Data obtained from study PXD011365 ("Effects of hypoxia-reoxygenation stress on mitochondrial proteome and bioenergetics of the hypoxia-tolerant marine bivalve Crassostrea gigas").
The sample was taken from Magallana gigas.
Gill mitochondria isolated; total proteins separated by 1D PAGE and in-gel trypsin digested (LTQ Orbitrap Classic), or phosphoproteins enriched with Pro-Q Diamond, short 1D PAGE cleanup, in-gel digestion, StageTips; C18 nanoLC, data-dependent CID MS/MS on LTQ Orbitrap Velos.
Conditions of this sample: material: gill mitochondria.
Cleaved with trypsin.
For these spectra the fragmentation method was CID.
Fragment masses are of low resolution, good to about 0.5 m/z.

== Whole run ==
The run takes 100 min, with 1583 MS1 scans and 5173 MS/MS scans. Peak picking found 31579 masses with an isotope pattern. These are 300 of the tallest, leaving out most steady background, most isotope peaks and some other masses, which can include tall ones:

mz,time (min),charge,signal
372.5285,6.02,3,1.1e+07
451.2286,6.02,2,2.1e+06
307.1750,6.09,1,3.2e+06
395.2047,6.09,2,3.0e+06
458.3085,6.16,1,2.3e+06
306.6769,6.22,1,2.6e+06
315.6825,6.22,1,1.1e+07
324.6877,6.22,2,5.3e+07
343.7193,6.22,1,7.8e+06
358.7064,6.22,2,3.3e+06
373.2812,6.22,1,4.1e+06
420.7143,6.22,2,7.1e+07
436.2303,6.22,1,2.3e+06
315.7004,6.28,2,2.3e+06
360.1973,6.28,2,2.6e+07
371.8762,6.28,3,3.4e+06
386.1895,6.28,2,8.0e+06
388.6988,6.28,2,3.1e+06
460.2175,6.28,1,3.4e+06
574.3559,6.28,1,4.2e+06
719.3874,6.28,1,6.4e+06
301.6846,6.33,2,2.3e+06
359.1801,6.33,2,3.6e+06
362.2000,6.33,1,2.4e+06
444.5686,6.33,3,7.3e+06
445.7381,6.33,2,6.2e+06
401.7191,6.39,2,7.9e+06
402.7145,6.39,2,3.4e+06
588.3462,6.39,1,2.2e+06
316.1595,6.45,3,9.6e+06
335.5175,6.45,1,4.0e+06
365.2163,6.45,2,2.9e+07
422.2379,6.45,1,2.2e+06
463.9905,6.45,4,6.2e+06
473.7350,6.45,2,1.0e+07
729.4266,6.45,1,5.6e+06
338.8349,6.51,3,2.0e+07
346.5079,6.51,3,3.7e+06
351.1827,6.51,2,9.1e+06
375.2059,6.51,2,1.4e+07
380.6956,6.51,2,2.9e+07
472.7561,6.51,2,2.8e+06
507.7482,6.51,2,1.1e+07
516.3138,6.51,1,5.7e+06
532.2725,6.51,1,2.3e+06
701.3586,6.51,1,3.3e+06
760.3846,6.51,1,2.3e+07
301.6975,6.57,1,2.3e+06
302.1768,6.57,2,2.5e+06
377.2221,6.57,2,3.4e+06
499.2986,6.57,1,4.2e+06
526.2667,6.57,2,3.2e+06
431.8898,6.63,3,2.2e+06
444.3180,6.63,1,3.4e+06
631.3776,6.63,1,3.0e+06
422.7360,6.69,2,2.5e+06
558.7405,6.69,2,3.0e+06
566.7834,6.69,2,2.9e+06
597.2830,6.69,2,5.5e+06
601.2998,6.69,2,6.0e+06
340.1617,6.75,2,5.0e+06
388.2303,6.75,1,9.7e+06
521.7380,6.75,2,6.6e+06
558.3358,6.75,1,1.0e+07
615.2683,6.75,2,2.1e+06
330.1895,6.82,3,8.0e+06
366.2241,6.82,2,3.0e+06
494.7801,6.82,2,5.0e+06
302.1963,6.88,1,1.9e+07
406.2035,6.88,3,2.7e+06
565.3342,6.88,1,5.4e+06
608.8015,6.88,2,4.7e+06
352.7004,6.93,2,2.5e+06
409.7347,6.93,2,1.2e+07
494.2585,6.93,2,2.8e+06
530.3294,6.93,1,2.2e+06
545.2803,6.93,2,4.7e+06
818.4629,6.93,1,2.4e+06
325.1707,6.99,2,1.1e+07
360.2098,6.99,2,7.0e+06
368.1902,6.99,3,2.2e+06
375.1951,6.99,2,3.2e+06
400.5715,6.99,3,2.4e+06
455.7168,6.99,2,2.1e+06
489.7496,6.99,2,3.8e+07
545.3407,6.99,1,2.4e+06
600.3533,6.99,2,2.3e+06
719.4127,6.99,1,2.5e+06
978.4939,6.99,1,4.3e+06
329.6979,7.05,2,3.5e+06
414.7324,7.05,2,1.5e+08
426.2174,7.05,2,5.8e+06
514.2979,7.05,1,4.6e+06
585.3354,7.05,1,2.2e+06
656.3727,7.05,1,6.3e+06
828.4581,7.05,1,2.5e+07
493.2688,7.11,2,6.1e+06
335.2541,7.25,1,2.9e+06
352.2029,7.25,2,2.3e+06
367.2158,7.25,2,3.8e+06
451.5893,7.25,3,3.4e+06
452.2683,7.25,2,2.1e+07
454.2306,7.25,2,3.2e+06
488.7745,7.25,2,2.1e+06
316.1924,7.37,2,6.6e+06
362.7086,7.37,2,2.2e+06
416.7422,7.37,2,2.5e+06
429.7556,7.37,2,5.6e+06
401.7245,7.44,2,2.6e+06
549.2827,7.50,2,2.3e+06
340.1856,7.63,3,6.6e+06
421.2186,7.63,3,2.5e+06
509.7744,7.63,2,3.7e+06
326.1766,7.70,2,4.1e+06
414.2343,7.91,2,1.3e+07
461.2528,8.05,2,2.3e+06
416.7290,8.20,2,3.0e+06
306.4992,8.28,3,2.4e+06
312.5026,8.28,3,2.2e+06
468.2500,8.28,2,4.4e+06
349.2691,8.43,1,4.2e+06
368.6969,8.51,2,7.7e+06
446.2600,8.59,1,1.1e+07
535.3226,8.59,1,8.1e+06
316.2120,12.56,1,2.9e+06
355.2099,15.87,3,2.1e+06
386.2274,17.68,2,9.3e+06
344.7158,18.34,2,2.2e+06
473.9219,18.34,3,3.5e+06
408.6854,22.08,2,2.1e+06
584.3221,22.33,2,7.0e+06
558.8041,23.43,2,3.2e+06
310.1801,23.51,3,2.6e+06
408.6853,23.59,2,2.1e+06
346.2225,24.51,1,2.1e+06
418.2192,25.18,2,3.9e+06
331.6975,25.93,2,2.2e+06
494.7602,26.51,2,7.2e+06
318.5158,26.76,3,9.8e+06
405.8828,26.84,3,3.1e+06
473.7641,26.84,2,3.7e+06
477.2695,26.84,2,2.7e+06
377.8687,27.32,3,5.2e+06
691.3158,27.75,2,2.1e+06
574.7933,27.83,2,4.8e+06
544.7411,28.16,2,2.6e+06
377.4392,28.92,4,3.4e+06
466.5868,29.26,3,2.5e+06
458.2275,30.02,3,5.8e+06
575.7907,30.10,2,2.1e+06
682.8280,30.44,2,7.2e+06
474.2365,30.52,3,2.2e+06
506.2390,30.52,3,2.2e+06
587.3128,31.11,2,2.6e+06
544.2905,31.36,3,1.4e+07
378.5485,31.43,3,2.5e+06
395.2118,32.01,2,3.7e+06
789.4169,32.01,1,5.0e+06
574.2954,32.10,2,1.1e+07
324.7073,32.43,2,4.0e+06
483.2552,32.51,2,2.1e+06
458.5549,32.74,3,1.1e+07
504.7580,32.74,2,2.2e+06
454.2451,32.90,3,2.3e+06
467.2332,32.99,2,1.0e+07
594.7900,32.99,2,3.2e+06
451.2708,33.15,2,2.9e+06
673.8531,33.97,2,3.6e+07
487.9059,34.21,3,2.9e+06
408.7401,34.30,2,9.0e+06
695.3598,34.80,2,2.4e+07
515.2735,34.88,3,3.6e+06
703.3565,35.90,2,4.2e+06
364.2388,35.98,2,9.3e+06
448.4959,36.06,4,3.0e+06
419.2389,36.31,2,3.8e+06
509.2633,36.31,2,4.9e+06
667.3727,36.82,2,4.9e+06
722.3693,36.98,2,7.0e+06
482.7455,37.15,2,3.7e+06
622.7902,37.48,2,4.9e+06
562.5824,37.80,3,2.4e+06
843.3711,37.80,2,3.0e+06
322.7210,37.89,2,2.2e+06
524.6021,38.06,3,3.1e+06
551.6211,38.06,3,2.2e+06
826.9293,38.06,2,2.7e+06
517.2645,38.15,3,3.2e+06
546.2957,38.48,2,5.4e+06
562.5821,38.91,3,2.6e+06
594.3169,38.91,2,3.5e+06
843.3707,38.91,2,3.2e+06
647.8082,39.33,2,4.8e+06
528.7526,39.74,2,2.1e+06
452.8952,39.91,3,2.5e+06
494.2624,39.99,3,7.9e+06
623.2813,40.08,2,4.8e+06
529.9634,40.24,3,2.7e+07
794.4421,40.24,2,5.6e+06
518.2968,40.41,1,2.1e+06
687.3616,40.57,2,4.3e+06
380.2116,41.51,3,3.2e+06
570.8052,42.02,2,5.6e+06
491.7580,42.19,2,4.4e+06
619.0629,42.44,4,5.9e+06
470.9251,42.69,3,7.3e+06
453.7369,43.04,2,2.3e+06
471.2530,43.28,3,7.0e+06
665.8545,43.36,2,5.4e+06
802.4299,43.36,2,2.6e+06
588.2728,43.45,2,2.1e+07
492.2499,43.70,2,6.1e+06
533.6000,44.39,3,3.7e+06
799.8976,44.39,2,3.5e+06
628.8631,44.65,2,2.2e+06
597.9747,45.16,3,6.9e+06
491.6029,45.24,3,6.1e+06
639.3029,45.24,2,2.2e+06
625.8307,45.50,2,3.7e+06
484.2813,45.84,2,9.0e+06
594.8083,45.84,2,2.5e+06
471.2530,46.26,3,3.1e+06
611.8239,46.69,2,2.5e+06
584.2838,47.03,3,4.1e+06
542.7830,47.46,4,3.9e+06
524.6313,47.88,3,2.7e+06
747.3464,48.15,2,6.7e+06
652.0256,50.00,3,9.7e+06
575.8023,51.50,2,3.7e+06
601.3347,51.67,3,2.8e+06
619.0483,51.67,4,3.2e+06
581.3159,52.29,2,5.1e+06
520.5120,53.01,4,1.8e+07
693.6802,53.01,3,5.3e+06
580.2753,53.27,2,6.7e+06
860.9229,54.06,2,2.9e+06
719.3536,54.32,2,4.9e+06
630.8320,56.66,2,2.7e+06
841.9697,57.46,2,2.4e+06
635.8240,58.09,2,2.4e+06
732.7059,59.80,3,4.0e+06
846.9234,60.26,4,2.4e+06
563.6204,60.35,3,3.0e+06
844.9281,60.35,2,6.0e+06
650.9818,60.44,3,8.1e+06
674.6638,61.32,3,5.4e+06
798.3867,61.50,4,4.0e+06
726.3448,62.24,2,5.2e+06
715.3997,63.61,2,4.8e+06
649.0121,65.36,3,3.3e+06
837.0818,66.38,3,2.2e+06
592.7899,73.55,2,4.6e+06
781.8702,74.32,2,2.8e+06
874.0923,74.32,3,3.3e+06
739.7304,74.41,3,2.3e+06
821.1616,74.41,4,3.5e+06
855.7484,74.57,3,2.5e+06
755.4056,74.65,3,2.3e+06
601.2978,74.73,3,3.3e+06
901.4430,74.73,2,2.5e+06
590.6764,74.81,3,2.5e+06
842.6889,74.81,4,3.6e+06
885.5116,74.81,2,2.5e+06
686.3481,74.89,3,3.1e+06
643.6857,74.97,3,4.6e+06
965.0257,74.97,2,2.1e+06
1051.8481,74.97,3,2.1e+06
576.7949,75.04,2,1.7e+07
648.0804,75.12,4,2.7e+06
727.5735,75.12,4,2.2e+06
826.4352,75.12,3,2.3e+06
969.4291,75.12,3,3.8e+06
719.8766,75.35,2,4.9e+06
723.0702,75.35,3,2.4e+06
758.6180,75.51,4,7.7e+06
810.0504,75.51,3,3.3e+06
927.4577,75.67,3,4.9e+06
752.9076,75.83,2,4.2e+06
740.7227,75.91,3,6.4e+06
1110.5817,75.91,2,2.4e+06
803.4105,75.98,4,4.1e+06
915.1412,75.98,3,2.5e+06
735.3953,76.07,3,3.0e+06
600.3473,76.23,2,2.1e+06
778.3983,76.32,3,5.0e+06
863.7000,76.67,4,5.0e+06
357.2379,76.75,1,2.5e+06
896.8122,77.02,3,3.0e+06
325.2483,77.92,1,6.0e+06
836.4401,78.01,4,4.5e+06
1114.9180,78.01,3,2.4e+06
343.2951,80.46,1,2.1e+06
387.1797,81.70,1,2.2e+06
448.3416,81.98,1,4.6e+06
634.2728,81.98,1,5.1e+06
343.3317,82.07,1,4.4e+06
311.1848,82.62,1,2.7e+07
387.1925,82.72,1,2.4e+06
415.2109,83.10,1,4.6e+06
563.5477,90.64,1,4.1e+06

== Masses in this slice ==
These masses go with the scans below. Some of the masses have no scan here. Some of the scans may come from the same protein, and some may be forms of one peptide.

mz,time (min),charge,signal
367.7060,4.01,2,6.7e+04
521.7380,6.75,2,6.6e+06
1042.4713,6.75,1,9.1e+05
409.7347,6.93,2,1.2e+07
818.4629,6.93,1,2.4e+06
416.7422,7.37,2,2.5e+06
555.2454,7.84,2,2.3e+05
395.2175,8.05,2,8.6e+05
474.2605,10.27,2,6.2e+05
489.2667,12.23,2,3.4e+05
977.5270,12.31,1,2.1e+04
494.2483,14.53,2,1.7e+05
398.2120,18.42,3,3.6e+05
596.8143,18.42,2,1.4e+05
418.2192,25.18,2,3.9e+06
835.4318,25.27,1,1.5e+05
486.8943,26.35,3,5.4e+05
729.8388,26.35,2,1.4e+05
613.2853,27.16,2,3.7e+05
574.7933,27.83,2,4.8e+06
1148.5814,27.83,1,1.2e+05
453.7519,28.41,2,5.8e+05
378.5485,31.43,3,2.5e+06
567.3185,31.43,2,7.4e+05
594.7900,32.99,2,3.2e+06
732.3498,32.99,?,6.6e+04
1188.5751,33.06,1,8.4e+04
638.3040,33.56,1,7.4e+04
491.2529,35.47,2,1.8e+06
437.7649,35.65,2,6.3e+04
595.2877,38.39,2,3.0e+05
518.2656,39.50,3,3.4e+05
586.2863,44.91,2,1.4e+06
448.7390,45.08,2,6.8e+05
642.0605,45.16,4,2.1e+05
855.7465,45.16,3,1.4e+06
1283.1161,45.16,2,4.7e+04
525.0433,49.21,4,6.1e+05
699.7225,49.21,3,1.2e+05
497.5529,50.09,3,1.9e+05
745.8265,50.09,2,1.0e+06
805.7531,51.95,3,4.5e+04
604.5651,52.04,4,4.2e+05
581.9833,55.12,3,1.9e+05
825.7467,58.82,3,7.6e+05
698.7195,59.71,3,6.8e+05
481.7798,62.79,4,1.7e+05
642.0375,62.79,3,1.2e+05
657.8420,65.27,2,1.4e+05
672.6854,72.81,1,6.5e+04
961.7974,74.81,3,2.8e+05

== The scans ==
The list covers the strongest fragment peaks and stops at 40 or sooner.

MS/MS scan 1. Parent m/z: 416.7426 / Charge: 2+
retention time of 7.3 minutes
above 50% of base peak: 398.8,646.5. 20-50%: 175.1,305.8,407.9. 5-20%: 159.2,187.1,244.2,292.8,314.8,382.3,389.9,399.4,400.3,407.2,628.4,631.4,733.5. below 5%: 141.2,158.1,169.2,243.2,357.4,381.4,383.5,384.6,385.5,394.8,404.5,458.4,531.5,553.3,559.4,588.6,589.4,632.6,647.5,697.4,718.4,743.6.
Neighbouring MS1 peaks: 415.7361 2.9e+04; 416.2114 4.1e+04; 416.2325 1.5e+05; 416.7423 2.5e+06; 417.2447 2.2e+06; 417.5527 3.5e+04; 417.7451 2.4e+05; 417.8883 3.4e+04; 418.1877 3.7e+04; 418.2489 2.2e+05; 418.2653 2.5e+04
Interpreted peaks: 159.2 a2, 169.2 b2-H2O, 187.1 b2, 244.2 y2, 314.8 y6-H2O++, 357.4 y3, 407.9 prec-H2O++, 458.4 y4, 559.4 y5, 589.4 b6, 628.4 y6-H2O, 646.5 y6, 647.5 y6 M+1, 733.5 y7
Candidate peptides: {"VSSTTLPK": "95%"}

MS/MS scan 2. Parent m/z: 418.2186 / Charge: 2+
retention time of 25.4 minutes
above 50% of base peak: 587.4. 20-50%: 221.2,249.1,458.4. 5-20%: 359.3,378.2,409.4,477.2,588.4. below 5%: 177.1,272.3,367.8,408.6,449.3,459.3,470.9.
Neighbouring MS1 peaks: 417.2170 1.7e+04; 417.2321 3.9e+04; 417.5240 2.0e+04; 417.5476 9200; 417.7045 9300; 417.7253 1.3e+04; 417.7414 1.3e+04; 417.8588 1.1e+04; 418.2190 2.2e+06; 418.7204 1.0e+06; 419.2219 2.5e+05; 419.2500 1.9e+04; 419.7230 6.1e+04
Interpreted peaks: 221.2 a2, 249.1 b2, 272.3 y2, 359.3 y3, 378.2 b3, 409.4 prec-H2O++, 458.4 y4, 477.2 b4, 587.4 y5, 588.4 y5 M+1
Candidate peptides: {"TFEVSPR": "99%"}

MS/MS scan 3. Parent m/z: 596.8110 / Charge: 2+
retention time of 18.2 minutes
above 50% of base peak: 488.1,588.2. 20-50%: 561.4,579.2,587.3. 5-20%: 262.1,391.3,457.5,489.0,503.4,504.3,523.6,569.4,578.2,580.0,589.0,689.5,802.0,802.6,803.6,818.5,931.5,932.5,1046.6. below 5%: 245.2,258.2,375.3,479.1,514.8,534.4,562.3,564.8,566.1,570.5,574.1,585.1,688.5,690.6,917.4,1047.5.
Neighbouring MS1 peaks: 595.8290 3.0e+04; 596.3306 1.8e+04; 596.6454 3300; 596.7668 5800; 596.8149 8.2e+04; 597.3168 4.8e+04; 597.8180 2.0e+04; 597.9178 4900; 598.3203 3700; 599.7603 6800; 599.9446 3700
Interpreted peaks: 245.2 b2-NH3, 258.2 y2-H2O, 262.1 b2, 375.3 y3, 391.3 b3, 457.5 y8-H2O++, 523.6 y9++, 561.4 y5, 562.3 y5 M+1, 588.2 prec-H2O++, 689.5 y6 or b6, 802.6 y7, 803.6 y7 M+1, 818.5 b7, 931.5 y8, 1046.6 b9, 1047.5 b9 M+1
Candidate peptides: {"FNEIKGEVEK": "99%"}

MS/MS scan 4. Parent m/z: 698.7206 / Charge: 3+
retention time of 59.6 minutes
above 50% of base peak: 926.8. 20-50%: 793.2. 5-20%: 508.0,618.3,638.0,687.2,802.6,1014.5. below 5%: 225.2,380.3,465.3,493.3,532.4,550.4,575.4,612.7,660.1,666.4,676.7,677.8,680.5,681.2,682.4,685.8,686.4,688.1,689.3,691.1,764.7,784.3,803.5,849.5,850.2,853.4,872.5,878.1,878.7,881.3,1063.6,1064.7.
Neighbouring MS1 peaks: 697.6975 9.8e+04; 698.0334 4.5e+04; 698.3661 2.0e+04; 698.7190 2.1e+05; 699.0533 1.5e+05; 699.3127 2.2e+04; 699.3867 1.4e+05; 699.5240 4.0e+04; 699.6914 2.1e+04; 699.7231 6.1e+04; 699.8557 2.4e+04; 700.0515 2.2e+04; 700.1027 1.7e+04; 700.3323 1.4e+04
Interpreted peaks: 225.2 b2-H2O, 380.3 b4-NH3, 493.3 b5-NH3, 508.0 y9++, 575.4 y5, 618.3 y17+++, 638.0 b12-H2O++, 687.2 b13-H2O++, 691.1 y12++, 764.7 y13++, 793.2 y14++, 802.6 y7, 803.5 y7 M+1, 849.5 y15++, 853.4 b8-NH3, 878.1 y16++, 926.8 y17++, 1014.5 y9, 1063.6 b10-NH3, 1064.7 b10-NH3 M+1
Candidate peptides: {"QNPGIGFRPIPDVQSTLVR": "99%"}

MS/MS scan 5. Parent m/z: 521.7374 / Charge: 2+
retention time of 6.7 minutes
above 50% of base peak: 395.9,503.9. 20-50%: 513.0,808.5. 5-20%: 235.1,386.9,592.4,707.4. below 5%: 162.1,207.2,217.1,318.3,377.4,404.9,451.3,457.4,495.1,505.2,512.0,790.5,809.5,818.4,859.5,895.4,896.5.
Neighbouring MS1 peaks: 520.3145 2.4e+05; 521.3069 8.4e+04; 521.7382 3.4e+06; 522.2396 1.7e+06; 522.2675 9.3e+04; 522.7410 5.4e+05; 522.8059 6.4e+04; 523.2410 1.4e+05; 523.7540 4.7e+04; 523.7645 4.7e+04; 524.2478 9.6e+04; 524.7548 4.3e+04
Interpreted peaks: 207.2 a2, 235.1 b2, 318.3 b3-H2O, 395.9 y7-H2O++, 404.9 y7++, 451.3 b4, 505.2 y4, 513.0 prec-H2O++, 592.4 y5, 707.4 y6, 790.5 y7-H2O, 808.5 y7, 809.5 y7 M+1, 895.4 y8, 896.5 b8
Candidate peptides: {"FSTDSQTEK": "99%"}

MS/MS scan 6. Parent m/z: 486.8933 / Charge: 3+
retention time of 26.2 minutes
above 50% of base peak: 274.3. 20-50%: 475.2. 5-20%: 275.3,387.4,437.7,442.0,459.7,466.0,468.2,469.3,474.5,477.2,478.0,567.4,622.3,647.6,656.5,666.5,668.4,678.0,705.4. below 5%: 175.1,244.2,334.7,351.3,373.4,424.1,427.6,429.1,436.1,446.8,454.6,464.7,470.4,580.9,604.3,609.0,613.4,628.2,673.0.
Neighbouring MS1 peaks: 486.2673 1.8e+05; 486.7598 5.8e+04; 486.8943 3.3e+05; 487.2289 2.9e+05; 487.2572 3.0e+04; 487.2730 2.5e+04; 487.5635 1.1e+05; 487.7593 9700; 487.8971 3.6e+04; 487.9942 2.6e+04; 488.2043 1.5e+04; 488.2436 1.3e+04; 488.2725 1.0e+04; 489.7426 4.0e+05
Interpreted peaks: 334.7 y6++, 446.8 b7++, 475.2 b8++, 567.4 y5, 622.3 y10++, 668.4 y6, 673.0 y11++
Candidate peptides: {"NTNKFWTGM[+15.9949]SEK": "99%"}

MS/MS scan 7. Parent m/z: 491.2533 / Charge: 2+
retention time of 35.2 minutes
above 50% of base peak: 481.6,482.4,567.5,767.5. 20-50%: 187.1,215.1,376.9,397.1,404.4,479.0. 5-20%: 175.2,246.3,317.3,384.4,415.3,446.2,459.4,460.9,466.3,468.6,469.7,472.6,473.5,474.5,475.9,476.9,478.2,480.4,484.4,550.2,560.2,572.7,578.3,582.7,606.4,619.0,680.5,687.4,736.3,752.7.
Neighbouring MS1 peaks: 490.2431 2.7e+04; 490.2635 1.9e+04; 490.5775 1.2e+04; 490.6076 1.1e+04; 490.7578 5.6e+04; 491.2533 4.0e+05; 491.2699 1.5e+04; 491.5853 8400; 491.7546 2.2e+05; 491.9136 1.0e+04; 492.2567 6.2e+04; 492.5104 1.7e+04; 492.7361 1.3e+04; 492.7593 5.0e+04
Interpreted peaks: 175.2 y1, 246.3 y2, 404.4 y4, 415.3 b4, 482.4 prec-H2O++, 567.5 y5, 578.3 b5
Candidate peptides: {"SIDVYGTAR": "60%", "something else": "40%"}

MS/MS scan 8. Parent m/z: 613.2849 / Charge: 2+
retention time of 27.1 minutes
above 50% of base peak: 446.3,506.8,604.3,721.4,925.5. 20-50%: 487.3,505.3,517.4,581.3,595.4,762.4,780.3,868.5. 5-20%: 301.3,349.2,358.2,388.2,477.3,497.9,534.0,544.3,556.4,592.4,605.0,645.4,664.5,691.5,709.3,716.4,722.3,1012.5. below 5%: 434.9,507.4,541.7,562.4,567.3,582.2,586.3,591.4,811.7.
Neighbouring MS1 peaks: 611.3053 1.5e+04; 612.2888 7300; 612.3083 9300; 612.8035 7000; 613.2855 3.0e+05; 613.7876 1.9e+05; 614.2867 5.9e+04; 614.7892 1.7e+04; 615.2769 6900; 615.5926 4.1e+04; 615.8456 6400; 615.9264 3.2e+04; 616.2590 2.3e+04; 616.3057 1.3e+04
Interpreted peaks: 301.3 b4, 349.2 y3, 358.2 b5, 434.9 y8++, 446.3 y4, 477.3 a6, 487.3 b6-H2O, 505.3 b6, 506.8 y10++, 517.4 y5, 544.3 b7-H2O, 556.4 y11++, 562.4 b7, 604.3 prec-H2O++, 664.5 y6, 691.5 b8-H2O, 709.3 b8, 721.4 y7, 722.3 y7 M+1, 762.4 b9-H2O, 780.3 b9, 868.5 y8, 925.5 y9, 1012.5 y10
Candidate peptides: {"GGVSGFGM[+15.9949]APSSR": "99%"}

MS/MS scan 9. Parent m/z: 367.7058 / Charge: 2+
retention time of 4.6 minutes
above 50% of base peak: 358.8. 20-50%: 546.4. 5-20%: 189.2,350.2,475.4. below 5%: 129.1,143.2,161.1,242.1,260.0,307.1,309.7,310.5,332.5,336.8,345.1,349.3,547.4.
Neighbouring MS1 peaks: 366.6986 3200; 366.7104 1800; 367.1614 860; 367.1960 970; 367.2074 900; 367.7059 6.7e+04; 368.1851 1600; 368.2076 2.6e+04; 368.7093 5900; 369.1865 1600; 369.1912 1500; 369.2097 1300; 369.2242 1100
Interpreted peaks: 161.1 a2, 189.2 b2, 242.1 b3-H2O, 358.8 prec-H2O++, 475.4 y4, 546.4 y5, 547.4 y5 M+1
Candidate peptides: {"STAITNK": "55%", "something else": "45%"}

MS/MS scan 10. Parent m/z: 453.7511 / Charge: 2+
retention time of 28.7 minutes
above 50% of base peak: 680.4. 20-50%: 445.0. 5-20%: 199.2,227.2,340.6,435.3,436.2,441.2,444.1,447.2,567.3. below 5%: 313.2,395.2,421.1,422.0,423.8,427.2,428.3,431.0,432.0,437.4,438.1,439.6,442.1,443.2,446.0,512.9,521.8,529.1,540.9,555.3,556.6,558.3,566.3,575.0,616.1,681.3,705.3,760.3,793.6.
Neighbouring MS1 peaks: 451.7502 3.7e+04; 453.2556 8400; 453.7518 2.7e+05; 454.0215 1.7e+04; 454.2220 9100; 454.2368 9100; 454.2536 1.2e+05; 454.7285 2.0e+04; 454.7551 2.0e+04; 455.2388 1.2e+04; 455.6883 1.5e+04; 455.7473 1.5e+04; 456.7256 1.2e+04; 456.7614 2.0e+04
Interpreted peaks: -
Candidate peptides: not identified

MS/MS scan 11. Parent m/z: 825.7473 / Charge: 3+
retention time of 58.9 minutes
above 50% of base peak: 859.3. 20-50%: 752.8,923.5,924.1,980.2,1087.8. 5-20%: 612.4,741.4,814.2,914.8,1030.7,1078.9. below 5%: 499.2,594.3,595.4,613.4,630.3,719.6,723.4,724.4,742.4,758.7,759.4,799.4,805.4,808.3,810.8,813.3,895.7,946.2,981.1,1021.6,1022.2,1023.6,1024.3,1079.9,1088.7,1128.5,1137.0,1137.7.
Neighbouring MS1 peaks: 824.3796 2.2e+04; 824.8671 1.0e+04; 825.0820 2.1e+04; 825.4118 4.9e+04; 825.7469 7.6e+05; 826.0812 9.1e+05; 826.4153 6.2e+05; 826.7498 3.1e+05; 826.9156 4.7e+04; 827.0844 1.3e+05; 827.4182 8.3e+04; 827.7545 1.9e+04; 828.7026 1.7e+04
Interpreted peaks: 612.4 b6-H2O, 630.3 b6, 741.4 b7-H2O, 859.3 y16++, 914.8 y17-H2O++ or y17-NH3++, 923.5 y17++, 980.2 y18++, 1030.7 y19++, 1078.9 y20-H2O++ or y20-NH3++, 1087.8 y20++, 1137.0 y21++
Candidate peptides: {"TTVNTLEPPLFSSHGSNAYLGNR": "90%"}

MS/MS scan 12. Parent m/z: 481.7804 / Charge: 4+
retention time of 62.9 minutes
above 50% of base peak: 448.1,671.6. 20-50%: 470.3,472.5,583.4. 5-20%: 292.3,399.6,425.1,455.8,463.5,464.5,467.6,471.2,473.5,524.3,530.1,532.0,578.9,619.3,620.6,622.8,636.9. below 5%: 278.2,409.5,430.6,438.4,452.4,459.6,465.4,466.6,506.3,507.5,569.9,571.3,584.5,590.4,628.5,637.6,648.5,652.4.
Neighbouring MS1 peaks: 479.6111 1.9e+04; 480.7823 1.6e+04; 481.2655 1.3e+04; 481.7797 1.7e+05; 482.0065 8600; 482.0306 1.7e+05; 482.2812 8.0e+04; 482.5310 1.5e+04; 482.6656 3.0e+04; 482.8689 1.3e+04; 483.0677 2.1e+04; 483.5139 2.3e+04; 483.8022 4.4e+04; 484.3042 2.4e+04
Interpreted peaks: 292.3 b5++ or y2-H2O, 448.1 y11+++, 470.3 b4, 471.2 b4 M+1, 524.3 y4, 532.0 b9++, 583.4 b5, 584.5 b5 M+1, 622.8 y10++, 636.9 b11++, 671.6 y11++
Candidate peptides: {"RPTDLPLRLPLQDVYK": "99%"}

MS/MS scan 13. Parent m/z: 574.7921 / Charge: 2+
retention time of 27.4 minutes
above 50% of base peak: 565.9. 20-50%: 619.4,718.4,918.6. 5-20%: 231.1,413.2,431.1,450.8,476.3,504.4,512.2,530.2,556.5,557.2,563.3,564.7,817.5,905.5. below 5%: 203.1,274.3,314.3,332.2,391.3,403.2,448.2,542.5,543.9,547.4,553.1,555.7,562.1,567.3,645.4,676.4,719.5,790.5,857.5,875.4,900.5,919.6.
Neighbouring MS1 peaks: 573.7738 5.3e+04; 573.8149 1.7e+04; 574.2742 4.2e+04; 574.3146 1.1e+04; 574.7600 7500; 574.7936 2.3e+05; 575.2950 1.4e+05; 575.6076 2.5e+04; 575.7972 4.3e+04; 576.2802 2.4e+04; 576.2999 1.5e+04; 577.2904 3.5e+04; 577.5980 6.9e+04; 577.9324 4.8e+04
Interpreted peaks: 203.1 a2, 231.1 b2, 274.3 y2, 314.3 b3-H2O, 332.2 b3, 413.2 b4-H2O, 504.4 y4, 530.2 b5, 565.9 prec-H2O++, 619.4 y5, 645.4 b6, 718.4 y6, 719.5 y6 M+1, 817.5 y7, 857.5 b8-H2O, 875.4 b8, 900.5 y8-H2O, 918.6 y8, 919.6 y8 M+1
Candidate peptides: {"TETVVDTEVR": "99%"}

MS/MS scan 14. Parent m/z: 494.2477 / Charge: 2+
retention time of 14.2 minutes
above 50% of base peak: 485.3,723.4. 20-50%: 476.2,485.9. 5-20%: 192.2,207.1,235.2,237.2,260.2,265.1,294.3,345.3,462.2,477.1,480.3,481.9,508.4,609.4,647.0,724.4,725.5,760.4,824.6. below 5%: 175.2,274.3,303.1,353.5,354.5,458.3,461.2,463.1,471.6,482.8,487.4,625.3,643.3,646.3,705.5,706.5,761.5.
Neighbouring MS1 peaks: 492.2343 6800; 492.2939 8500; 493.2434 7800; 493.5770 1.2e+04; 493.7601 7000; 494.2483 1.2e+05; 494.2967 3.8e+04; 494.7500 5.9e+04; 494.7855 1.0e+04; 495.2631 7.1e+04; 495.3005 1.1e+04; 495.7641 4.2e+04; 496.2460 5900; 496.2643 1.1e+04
Interpreted peaks: 175.2 y1, 237.2 a2, 265.1 b2, 274.3 y2, 345.3 y3, 462.2 b4-H2O, 480.3 b4, 485.3 prec-H2O++, 508.4 y4, 609.4 y5, 625.3 b5-H2O, 643.3 b5, 705.5 y6-H2O, 706.5 y6-NH3, 723.4 y6, 724.4 y6 M+1, 824.6 y7
Candidate peptides: {"YTNTYAVR": "99%"}

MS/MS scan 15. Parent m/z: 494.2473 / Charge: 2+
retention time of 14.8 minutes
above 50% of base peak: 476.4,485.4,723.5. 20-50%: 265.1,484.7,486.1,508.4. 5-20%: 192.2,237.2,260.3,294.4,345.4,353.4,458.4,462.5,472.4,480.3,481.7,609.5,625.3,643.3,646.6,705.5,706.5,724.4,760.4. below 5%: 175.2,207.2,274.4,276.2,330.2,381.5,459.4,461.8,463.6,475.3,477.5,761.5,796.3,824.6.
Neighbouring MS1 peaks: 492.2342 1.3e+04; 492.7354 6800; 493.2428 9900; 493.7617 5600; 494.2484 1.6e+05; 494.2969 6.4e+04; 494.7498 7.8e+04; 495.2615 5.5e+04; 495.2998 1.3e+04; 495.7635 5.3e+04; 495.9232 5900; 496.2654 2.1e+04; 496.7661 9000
Same precursor as scan 14. Shared peaks include scan 14's b5, y1, y2, y3, y4, y5, y6 and y7.
Interpreted peaks: 175.2 y1, 237.2 a2, 265.1 b2, 274.4 y2, 345.4 y3, 480.3 b4, 485.4 prec-H2O++, 508.4 y4, 609.5 y5, 625.3 b5-H2O, 643.3 b5, 705.5 y6-H2O, 723.5 y6, 724.4 y6 M+1, 796.3 b7-NH3, 824.6 y7
Candidate peptides: {"YTNTYAVR": "99%"}

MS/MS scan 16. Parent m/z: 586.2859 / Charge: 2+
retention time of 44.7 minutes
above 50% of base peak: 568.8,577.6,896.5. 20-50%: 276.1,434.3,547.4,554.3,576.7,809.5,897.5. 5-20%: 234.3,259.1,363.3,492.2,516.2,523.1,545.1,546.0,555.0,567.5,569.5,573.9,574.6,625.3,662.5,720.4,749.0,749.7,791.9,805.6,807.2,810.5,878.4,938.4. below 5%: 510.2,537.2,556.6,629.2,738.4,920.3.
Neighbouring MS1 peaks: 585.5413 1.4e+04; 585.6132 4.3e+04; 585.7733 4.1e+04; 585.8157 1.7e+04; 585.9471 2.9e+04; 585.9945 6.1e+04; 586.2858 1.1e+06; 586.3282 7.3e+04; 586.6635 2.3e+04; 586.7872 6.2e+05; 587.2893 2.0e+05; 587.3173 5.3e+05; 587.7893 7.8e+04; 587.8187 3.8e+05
Interpreted peaks: 234.3 y2, 259.1 b2-NH3, 276.1 b2, 363.3 b3, 434.3 y4, 492.2 b4-H2O, 510.2 b4, 547.4 y5, 577.6 prec-H2O++, 625.3 b5, 662.5 y6, 720.4 b6-H2O, 738.4 b6, 809.5 y7, 810.5 y7 M+1, 878.4 y8-H2O, 896.5 y8, 897.5 y8 M+1, 938.4 b8
Candidate peptides: {"M[+15.9949]QSFDISISK": "99%"}

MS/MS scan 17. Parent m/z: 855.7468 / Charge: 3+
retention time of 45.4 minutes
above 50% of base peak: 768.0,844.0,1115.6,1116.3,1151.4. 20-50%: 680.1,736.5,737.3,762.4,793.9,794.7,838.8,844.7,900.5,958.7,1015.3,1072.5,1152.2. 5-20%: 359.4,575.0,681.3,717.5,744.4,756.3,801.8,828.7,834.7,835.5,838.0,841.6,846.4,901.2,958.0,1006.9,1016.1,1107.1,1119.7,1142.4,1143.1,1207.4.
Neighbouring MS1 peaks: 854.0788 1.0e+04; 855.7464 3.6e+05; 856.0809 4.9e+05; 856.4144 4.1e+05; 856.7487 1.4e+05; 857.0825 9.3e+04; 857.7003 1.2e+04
Interpreted peaks: 359.4 y6++, 575.0 y10++, 680.1 y12++, 717.5 y6, 736.5 y13++, 768.0 y21+++, 793.9 y14++, 846.4 y7, 900.5 y16++, 958.0 y17++, 1015.3 y18++, 1072.5 y19++, 1115.6 y20++, 1151.4 y21++, 1207.4 b11
Candidate peptides: {"YTASNNDNVDLPISQSEPIM[+15.9949]GKR": "99%"}

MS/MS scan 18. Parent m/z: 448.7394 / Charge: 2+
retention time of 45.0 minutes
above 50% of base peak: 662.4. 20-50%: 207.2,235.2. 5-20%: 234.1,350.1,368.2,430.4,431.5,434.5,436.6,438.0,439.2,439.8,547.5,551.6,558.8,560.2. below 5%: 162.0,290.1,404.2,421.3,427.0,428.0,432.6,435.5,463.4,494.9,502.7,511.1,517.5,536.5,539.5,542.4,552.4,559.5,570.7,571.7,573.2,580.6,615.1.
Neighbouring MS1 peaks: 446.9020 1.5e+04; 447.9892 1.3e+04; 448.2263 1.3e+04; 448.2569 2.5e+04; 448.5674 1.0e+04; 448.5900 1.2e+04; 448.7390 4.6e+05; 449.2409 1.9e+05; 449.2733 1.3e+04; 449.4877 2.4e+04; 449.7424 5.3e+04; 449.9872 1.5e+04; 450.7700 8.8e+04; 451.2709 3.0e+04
Compared with scan 16, this peptide measures about 275.09 Da lighter. Shared peaks include that scan's y2, y4, y5 and y6. Moved by the same mass: scan 16's b4 to 235.2 (b2 here), b5 to 350.1 (b3 here), b6 to 463.4 (b4 here).
Interpreted peaks: 207.2 a2, 234.1 y2, 235.2 b2, 350.1 b3, 434.5 y4, 435.5 y4 M+1, 439.8 prec-H2O++, 463.4 b4, 547.5 y5, 662.4 y6
Candidate peptides: {"SFDISISK": "95%"}

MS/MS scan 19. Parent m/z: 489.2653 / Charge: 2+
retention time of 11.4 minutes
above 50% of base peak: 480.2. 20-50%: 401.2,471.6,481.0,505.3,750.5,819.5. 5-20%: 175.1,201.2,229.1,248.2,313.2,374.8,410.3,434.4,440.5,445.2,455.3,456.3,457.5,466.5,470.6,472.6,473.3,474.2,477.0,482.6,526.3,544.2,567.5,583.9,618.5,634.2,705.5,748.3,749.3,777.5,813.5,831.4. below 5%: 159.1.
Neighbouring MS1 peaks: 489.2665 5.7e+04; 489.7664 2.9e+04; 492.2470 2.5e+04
Interpreted peaks: 159.1 b2, 248.2 y2, 410.3 y8++, 434.4 y4, 455.3 b5-H2O, 473.3 b5, 474.2 b5 M+1, 480.2 prec-H2O++, 505.3 y5, 526.3 b6-H2O, 544.2 b6, 618.5 y6, 705.5 y7, 813.5 b9-H2O, 819.5 y8, 831.4 b9
Candidate peptides: {"SANSLASVTK": "99%"}

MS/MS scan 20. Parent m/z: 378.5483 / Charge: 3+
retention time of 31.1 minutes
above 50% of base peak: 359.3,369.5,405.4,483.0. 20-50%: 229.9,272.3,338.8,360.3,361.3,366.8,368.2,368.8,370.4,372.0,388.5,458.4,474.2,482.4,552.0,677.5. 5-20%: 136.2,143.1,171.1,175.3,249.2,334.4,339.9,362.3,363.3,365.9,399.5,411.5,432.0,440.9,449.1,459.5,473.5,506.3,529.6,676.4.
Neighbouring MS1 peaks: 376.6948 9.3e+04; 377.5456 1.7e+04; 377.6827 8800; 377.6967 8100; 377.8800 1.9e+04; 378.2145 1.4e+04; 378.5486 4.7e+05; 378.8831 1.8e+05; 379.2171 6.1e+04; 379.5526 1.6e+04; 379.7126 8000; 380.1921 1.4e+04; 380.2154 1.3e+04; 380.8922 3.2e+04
Compared with scan 2, this peptide measures about 298.20 Da heavier. Recurring here: scan 2's y2, y3 and y4. Shifted by that mass: scan 2's b3 to 676.4 (b6 here).
Interpreted peaks: 143.1 a2, 171.1 b2, 175.3 y1, 229.9 y4++, 272.3 y2, 338.8 b6++, 359.3 y3, 360.3 y3 M+1, 388.5 b7++, 432.0 b8++, 458.4 y4, 482.4 y8++, 676.4 b6
Candidate peptides: {"GIKTFEVSPR": "99%"}

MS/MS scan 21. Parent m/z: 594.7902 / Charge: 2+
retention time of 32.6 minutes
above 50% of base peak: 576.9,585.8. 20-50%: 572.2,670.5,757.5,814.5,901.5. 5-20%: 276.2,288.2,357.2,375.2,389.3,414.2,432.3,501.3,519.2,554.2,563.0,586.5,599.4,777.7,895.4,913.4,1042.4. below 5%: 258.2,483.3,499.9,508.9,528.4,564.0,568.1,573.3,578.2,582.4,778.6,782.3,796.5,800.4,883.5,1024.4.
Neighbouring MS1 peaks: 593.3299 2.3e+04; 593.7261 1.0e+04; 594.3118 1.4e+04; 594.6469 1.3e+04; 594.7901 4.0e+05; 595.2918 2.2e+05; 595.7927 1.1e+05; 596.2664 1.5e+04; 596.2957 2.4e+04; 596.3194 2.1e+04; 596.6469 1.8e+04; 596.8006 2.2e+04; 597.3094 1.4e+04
Interpreted peaks: 258.2 y2-H2O, 276.2 y2, 288.2 b3, 357.2 b4-H2O, 375.2 b4, 389.3 y3, 414.2 b5-H2O, 432.3 b5, 501.3 b6-H2O, 508.9 y10++, 519.2 b6, 528.4 y11-H2O++, 572.2 b7-H2O, 573.3 b7-H2O M+1, 582.4 y5-NH3, 585.8 prec-H2O++, 599.4 y5, 670.5 y6, 757.5 y7, 782.3 b9-H2O, 796.5 y8-H2O, 800.4 b9, 814.5 y8, 883.5 y9-H2O, 901.5 y9, 913.4 b10, 1042.4 b11
Candidate peptides: {"DGDSGSAPLLEK": "99%"}

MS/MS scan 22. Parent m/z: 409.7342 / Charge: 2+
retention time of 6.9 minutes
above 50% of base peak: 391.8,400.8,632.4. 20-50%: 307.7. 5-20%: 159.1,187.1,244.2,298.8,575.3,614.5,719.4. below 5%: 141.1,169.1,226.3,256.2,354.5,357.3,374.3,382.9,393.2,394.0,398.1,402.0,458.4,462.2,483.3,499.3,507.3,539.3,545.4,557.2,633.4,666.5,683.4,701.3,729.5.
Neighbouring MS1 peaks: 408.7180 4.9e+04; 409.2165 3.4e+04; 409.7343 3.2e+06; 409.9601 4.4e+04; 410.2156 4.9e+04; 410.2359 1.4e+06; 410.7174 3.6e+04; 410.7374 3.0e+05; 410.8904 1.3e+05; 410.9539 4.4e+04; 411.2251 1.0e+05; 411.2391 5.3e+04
Interpreted peaks: 159.1 a2, 169.1 b2-H2O, 187.1 b2, 244.2 y2, 307.7 y6-H2O++, 357.3 y3, 400.8 prec-H2O++, 545.4 y5, 557.2 b6-H2O, 575.3 b6, 614.5 y6-H2O, 632.4 y6, 633.4 y6 M+1, 719.4 y7
Candidate peptides: {"VSSSTLPK": "99%"}

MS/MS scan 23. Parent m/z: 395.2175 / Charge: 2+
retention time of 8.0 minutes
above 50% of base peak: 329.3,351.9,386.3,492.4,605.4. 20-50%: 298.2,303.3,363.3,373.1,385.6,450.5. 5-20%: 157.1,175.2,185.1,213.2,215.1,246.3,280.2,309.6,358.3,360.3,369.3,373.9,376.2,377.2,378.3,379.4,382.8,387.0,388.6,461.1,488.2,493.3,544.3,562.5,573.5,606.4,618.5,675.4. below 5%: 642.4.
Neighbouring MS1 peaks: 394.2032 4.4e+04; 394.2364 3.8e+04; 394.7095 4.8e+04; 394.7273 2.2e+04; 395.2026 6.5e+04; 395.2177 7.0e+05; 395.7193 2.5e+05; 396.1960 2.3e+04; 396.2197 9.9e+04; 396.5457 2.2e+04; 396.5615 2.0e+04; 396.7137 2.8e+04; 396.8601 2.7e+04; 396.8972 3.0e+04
Interpreted peaks: 157.1 a2 or y1-H2O, 175.2 y1, 185.1 b2, 246.3 y2, 280.2 b3-H2O, 298.2 b3, 303.3 y5++, 351.9 y6++, 369.3 a4, 376.2 y3-NH3, 386.3 prec-H2O++, 492.4 y4, 493.3 y4 M+1, 544.3 b5, 605.4 y5, 606.4 y5 M+1
Candidate peptides: {"SPLVM[+15.9949]AR": "95%"}

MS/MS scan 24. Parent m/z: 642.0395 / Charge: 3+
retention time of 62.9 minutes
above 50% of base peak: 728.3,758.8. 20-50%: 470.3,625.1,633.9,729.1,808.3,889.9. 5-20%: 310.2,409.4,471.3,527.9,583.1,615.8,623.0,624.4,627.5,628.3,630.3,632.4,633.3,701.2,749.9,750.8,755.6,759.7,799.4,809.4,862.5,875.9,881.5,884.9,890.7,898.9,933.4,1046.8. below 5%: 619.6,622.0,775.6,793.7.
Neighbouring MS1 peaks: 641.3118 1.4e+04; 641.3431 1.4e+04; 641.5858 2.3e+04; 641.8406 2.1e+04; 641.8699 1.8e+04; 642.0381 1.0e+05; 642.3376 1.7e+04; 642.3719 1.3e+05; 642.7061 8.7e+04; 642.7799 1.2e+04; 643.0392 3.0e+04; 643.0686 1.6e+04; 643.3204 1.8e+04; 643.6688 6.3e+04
The same neutral mass as scan 12, in a different charge state and at about the same time. Recurring here: scan 12's b4, b5 and y10++.
Interpreted peaks: 310.2 y2, 409.4 y3, 470.3 b4, 471.3 b4 M+1, 583.1 b5, 623.0 y10++, 701.2 b12++, 728.3 y12++, 758.8 b13++, 808.3 b14++, 862.5 y7, 884.9 y15++, 889.9 b15++
Candidate peptides: {"RPTDLPLRLPLQDVYK": "99%"}

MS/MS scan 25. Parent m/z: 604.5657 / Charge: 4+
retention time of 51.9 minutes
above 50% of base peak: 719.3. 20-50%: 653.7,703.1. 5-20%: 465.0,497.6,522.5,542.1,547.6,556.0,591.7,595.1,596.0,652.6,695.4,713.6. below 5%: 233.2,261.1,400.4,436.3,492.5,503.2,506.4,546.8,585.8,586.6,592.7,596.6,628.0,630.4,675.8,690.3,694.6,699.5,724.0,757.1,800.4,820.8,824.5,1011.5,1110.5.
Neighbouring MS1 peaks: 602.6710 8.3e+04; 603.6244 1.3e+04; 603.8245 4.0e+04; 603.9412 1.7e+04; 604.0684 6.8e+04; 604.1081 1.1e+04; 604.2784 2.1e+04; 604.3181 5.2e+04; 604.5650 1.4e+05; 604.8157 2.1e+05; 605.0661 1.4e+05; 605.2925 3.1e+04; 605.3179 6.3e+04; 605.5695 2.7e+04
Interpreted peaks: 233.2 a2, 261.1 b2, 400.4 y3, 506.4 b9++, 522.5 y9++, 556.0 b10++, 595.1 y10-H2O++ or y10-NH3++, 653.7 y11++, 695.4 b6-H2O, 699.5 y6, 703.1 y12++, 719.3 y19+++, 800.4 y7, 824.5 b7-NH3, 1011.5 b9, 1110.5 b10
Candidate peptides: {"FLSLDHQGLVVYDKTGQNPQR": "99%"}

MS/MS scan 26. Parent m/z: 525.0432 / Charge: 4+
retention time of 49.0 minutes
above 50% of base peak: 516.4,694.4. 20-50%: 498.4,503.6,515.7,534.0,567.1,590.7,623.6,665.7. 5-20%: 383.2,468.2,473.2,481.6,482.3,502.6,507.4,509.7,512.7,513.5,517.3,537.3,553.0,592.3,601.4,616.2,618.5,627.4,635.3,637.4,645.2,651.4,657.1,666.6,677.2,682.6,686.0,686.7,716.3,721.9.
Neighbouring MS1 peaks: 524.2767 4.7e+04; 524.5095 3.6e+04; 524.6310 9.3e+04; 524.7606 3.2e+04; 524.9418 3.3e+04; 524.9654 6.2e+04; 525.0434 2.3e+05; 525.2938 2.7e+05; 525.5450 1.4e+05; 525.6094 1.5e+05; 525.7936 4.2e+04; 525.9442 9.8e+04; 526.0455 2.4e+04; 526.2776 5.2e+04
Interpreted peaks: 383.2 b4-NH3, 516.4 y5, 517.3 y5 M+1, 534.0 y15+++, 567.1 y16+++, 590.7 y17+++, 592.3 y11-H2O++, 601.4 y11++, 623.6 y18+++, 637.4 b7-H2O, 645.2 y6, 665.7 y12++, 716.3 y7, 721.9 y13++
Candidate peptides: {"QTVAVGVIKEVEKAEPSQGK": "99%"}

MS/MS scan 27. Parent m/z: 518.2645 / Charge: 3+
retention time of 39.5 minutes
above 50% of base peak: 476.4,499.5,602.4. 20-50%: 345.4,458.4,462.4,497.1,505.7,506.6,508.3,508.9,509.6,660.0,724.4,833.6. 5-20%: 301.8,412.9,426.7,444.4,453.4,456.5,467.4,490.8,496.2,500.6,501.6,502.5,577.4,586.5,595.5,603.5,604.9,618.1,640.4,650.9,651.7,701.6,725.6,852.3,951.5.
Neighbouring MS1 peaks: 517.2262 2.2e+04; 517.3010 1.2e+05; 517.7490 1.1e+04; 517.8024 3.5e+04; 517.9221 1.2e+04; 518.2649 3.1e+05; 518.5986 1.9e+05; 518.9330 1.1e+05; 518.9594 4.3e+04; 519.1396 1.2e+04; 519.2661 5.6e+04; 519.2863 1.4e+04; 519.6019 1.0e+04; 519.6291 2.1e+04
Interpreted peaks: 301.8 y6++, 345.4 y3, 426.7 b8++, 456.5 y9-H2O++, 458.4 y4, 467.4 b9-H2O++, 476.4 b9++, 496.2 b5, 586.5 y12++, 602.4 y6, 603.5 y6 M+1, 604.9 b12++, 640.4 b13++, 660.0 y13++, 701.6 y7, 951.5 b9
Candidate peptides: {"SM[+15.9949]M[+15.9949]GGKDLVSGLAVR": "99%"}

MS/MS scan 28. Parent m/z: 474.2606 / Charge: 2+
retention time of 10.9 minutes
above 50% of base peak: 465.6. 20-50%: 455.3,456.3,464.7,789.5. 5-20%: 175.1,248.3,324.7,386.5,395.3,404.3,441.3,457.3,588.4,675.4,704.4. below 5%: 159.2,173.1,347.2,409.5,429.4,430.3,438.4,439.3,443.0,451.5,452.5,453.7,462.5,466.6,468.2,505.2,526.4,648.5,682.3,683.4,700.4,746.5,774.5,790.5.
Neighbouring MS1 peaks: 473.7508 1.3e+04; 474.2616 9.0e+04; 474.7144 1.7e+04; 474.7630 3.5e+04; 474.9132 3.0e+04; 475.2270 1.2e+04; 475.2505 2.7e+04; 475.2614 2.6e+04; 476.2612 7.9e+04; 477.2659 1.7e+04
Interpreted peaks: 159.2 b2, 248.3 y2, 347.2 y3, 395.3 y8++, 404.3 y4, 455.3 b5-H2O, 456.3 b5-NH3, 465.6 prec-H2O++, 526.4 b6-H2O, 588.4 y6, 675.4 y7, 682.3 b8-H2O, 683.4 b8-NH3, 700.4 b8, 789.5 y8, 790.5 y8 M+1
Candidate peptides: {"SANSLAGVTK": "99%"}

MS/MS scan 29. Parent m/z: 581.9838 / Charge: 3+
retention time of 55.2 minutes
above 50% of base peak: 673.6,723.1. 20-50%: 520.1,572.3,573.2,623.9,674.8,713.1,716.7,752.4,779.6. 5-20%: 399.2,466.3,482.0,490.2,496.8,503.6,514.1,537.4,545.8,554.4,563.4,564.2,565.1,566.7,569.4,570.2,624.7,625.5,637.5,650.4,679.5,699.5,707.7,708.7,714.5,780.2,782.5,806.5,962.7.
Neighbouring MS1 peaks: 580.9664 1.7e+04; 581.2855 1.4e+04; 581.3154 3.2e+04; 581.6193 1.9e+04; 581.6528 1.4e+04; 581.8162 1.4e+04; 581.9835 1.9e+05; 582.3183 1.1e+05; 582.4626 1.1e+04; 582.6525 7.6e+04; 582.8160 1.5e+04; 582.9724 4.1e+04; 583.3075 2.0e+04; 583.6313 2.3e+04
Interpreted peaks: 399.2 b4, 482.0 y8++, 490.2 y4, 496.8 b9++, 514.1 y13-H2O+++, 554.4 b10++, 623.9 y10++, 637.5 y5 or b6-NH3, 673.6 y11++, 723.1 y12++, 752.4 y6, 779.6 y13++, 782.5 b7, 962.7 y8
Candidate peptides: {"GEIVVRQPLDFESVR": "99%"}

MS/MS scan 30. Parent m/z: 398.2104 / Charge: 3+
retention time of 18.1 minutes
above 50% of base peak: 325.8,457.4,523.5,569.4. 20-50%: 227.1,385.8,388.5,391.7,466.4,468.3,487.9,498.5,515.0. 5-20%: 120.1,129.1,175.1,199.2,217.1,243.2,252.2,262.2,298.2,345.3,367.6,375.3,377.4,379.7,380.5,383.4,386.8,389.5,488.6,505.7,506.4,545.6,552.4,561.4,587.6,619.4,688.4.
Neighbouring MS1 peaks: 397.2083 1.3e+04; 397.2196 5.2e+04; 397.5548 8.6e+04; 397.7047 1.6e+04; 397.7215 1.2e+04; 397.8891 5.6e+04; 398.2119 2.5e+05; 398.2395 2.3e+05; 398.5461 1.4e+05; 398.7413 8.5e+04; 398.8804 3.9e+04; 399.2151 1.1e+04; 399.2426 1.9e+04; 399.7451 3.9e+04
The same neutral mass as scan 3, at another charge and at about the same time. Shared peaks include scan 3's b2, y3, y5 and y9++.
Interpreted peaks: 120.1 imm. F, 129.1 y1-H2O, 262.2 b2, 345.3 y6++ or b6++, 375.3 y3, 466.4 y8++, 523.5 y9++, 561.4 y5
Candidate peptides: {"FNEIKGEVEK": "95%"}

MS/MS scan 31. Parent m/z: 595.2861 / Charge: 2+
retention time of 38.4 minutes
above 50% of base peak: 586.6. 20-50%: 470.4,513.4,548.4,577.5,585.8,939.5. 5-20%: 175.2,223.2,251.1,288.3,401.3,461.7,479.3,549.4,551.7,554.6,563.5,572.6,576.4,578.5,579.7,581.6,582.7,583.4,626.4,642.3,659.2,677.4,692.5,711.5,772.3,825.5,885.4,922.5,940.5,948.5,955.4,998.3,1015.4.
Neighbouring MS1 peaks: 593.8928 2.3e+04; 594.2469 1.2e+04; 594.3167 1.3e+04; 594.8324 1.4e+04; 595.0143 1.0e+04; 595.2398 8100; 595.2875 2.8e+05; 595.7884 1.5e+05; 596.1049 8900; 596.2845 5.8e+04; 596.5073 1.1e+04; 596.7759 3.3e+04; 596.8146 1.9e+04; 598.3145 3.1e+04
Interpreted peaks: 175.2 y1, 223.2 a2, 251.1 b2, 288.3 y2, 401.3 y3, 470.4 y7++, 479.3 b4, 548.4 y4, 549.4 y4 M+1, 586.6 prec-H2O++, 642.3 b5, 711.5 y5, 772.3 b6-NH3, 825.5 y6, 885.4 b7-NH3, 922.5 y7-NH3, 939.5 y7, 940.5 y7 M+1, 1015.4 b8
Candidate peptides: {"SYNNYM[+15.9949]IIR": "99%"}

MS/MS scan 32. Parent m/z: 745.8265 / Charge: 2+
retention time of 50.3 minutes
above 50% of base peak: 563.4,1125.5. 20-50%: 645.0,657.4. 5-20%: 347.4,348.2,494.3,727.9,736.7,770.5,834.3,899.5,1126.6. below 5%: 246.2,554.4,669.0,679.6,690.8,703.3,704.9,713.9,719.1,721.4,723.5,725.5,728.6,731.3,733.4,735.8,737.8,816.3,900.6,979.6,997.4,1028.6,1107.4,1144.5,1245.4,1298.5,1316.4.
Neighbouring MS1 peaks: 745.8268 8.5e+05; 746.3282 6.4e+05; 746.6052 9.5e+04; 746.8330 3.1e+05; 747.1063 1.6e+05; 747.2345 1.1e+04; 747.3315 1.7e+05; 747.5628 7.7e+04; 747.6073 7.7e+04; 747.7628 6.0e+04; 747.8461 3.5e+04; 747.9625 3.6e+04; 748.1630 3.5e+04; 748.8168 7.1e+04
Interpreted peaks: 246.2 y2, 347.4 y3, 348.2 b3-H2O, 494.3 y4, 554.4 y9-H2O++, 563.4 y9++, 645.0 y10++, 657.4 y5, 703.3 b6-H2O, 721.4 b6, 770.5 y6, 816.3 b7-H2O, 834.3 b7, 899.5 y7, 900.6 y7 M+1, 979.6 b8-H2O, 997.4 b8, 1028.6 y8, 1107.4 y9-H2O, 1125.5 y9, 1144.5 b9, 1245.4 b10, 1298.5 b11-H2O, 1316.4 b11
Candidate peptides: {"DSYPEELYM[+15.9949]TAR": "99%"}

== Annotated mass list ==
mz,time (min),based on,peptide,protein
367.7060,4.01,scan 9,STAITNK (uncertain),"Fibropellin-1 (A0A8W8JHD7), if the peptide is right"
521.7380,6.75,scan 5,FSTDSQTEK,Fibropellin-1 (A0A8W8JHD7)
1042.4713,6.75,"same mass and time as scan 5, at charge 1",FSTDSQTEK,Fibropellin-1 (A0A8W8JHD7)
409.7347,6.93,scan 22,VSSSTLPK,Fibropellin-1 (A0A8W8JHD7)
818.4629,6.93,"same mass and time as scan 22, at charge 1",VSSSTLPK,Fibropellin-1 (A0A8W8JHD7)
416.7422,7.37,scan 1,VSSTTLPK,a variant or close relative of Fibropellin-1 (A0A8W8JHD7)
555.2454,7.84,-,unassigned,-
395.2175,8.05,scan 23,SPLVM[+15.9949]AR,Putative sodium/potassium-transporting ATPase subunit beta-2 (K1R7J6)
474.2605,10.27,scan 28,SANSLAGVTK,Fibropellin-1 (A0A8W8JHD7)
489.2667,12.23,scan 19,SANSLASVTK,a variant or close relative of Fibropellin-1 (A0A8W8JHD7)
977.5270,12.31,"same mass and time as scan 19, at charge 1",SANSLASVTK,a variant or close relative of Fibropellin-1 (A0A8W8JHD7)
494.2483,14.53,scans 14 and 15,YTNTYAVR,a variant or close relative of Fibropellin-1 (A0A8W8JHD7)
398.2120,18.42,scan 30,FNEIKGEVEK,EF1-alpha
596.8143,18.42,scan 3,FNEIKGEVEK,EF1-alpha
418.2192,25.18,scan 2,TFEVSPR,Fibropellin-1 (A0A8W8JHD7)
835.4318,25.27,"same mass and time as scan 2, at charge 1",TFEVSPR,Fibropellin-1 (A0A8W8JHD7)
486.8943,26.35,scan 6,NTNKFWTGM[+15.9949]SEK,a variant or close relative of Fibropellin-1 (A0A8W8JHD7)
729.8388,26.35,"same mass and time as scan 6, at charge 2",NTNKFWTGM[+15.9949]SEK,a variant or close relative of Fibropellin-1 (A0A8W8JHD7)
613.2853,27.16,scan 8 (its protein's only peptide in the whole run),GGVSGFGM[+15.9949]APSSR,Derlin (K1R606) (rests on one peptide)
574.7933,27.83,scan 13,TETVVDTEVR,Fibropellin-1 (A0A8W8JHD7)
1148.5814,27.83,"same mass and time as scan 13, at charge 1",TETVVDTEVR,Fibropellin-1 (A0A8W8JHD7)
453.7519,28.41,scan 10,unassigned,-
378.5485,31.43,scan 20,GIKTFEVSPR,Fibropellin-1 (A0A8W8JHD7)
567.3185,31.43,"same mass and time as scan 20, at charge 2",GIKTFEVSPR,Fibropellin-1 (A0A8W8JHD7)
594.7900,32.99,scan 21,DGDSGSAPLLEK,Fibropellin-1 (A0A8W8JHD7)
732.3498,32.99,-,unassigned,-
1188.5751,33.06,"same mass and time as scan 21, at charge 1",DGDSGSAPLLEK,Fibropellin-1 (A0A8W8JHD7)
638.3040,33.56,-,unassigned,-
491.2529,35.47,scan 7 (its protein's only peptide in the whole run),SIDVYGTAR (uncertain),"protein-tyrosine-phosphatase (A0A8W8J8U3), if the peptide is right (rests on one peptide)"
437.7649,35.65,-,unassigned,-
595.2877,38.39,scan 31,SYNNYM[+15.9949]IIR,Fibropellin-1 (A0A8W8JHD7)
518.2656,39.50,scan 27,SM[+15.9949]M[+15.9949]GGKDLVSGLAVR,Mitochondrial-processing peptidase subunit beta (A0A8W8LKQ2)
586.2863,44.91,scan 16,M[+15.9949]QSFDISISK,Fibropellin-1 (A0A8W8JHD7)
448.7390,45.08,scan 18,SFDISISK,Fibropellin-1 (A0A8W8JHD7)
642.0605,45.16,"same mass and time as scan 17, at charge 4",YTASNNDNVDLPISQSEPIM[+15.9949]GKR,a variant or close relative of Fibropellin-1 (A0A8W8JHD7)
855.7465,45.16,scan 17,YTASNNDNVDLPISQSEPIM[+15.9949]GKR,a variant or close relative of Fibropellin-1 (A0A8W8JHD7)
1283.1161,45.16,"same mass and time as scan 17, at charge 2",YTASNNDNVDLPISQSEPIM[+15.9949]GKR,a variant or close relative of Fibropellin-1 (A0A8W8JHD7)
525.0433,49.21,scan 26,QTVAVGVIKEVEKAEPSQGK,EF1-alpha
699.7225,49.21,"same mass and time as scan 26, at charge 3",QTVAVGVIKEVEKAEPSQGK,EF1-alpha
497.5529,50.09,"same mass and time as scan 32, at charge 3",DSYPEELYM[+15.9949]TAR,Fibropellin-1 (A0A8W8JHD7)
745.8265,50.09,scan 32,DSYPEELYM[+15.9949]TAR,Fibropellin-1 (A0A8W8JHD7)
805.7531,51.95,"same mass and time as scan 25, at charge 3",FLSLDHQGLVVYDKTGQNPQR,Fibropellin-1 (A0A8W8JHD7)
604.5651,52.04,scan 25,FLSLDHQGLVVYDKTGQNPQR,Fibropellin-1 (A0A8W8JHD7)
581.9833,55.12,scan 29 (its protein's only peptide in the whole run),GEIVVRQPLDFESVR,Cadherin domain-containing protein (A0A8W8I2N0) (rests on one peptide)
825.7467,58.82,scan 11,TTVNTLEPPLFSSHGSNAYLGNR,Fibropellin-1 (A0A8W8JHD7)
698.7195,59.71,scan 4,QNPGIGFRPIPDVQSTLVR,Putative sodium/potassium-transporting ATPase subunit beta-2 (K1R7J6)
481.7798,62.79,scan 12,RPTDLPLRLPLQDVYK,EF1-alpha
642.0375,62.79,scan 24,RPTDLPLRLPLQDVYK,EF1-alpha
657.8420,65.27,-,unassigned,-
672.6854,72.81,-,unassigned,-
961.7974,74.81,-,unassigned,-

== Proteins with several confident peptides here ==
- Scans 1, 2, 5, 6, 11, 13, 14, 15, 16, 17, 18, 19, 20, 21, 22, 25, 28, 31 and 32: 18 peptides of Fibropellin-1 (A0A8W8JHD7, Magallana gigas) or of its close relatives. Scan 9 may belong here too.
- Scans 3, 12, 24, 26 and 30: 3 peptides of Elongation factor 1-alpha (EF1-alpha, Q75W48, Magallana gigas). These scans cover residues 167-176, 240-255 and 431-450 of its 462 residues.
- Scans 4 and 23: 2 peptides of Putative sodium/potassium-transporting ATPase subunit beta-2 (CGI_10028508, K1R7J6, Magallana gigas). These scans cover residues 94-112 and 268-274 of its 313 residues.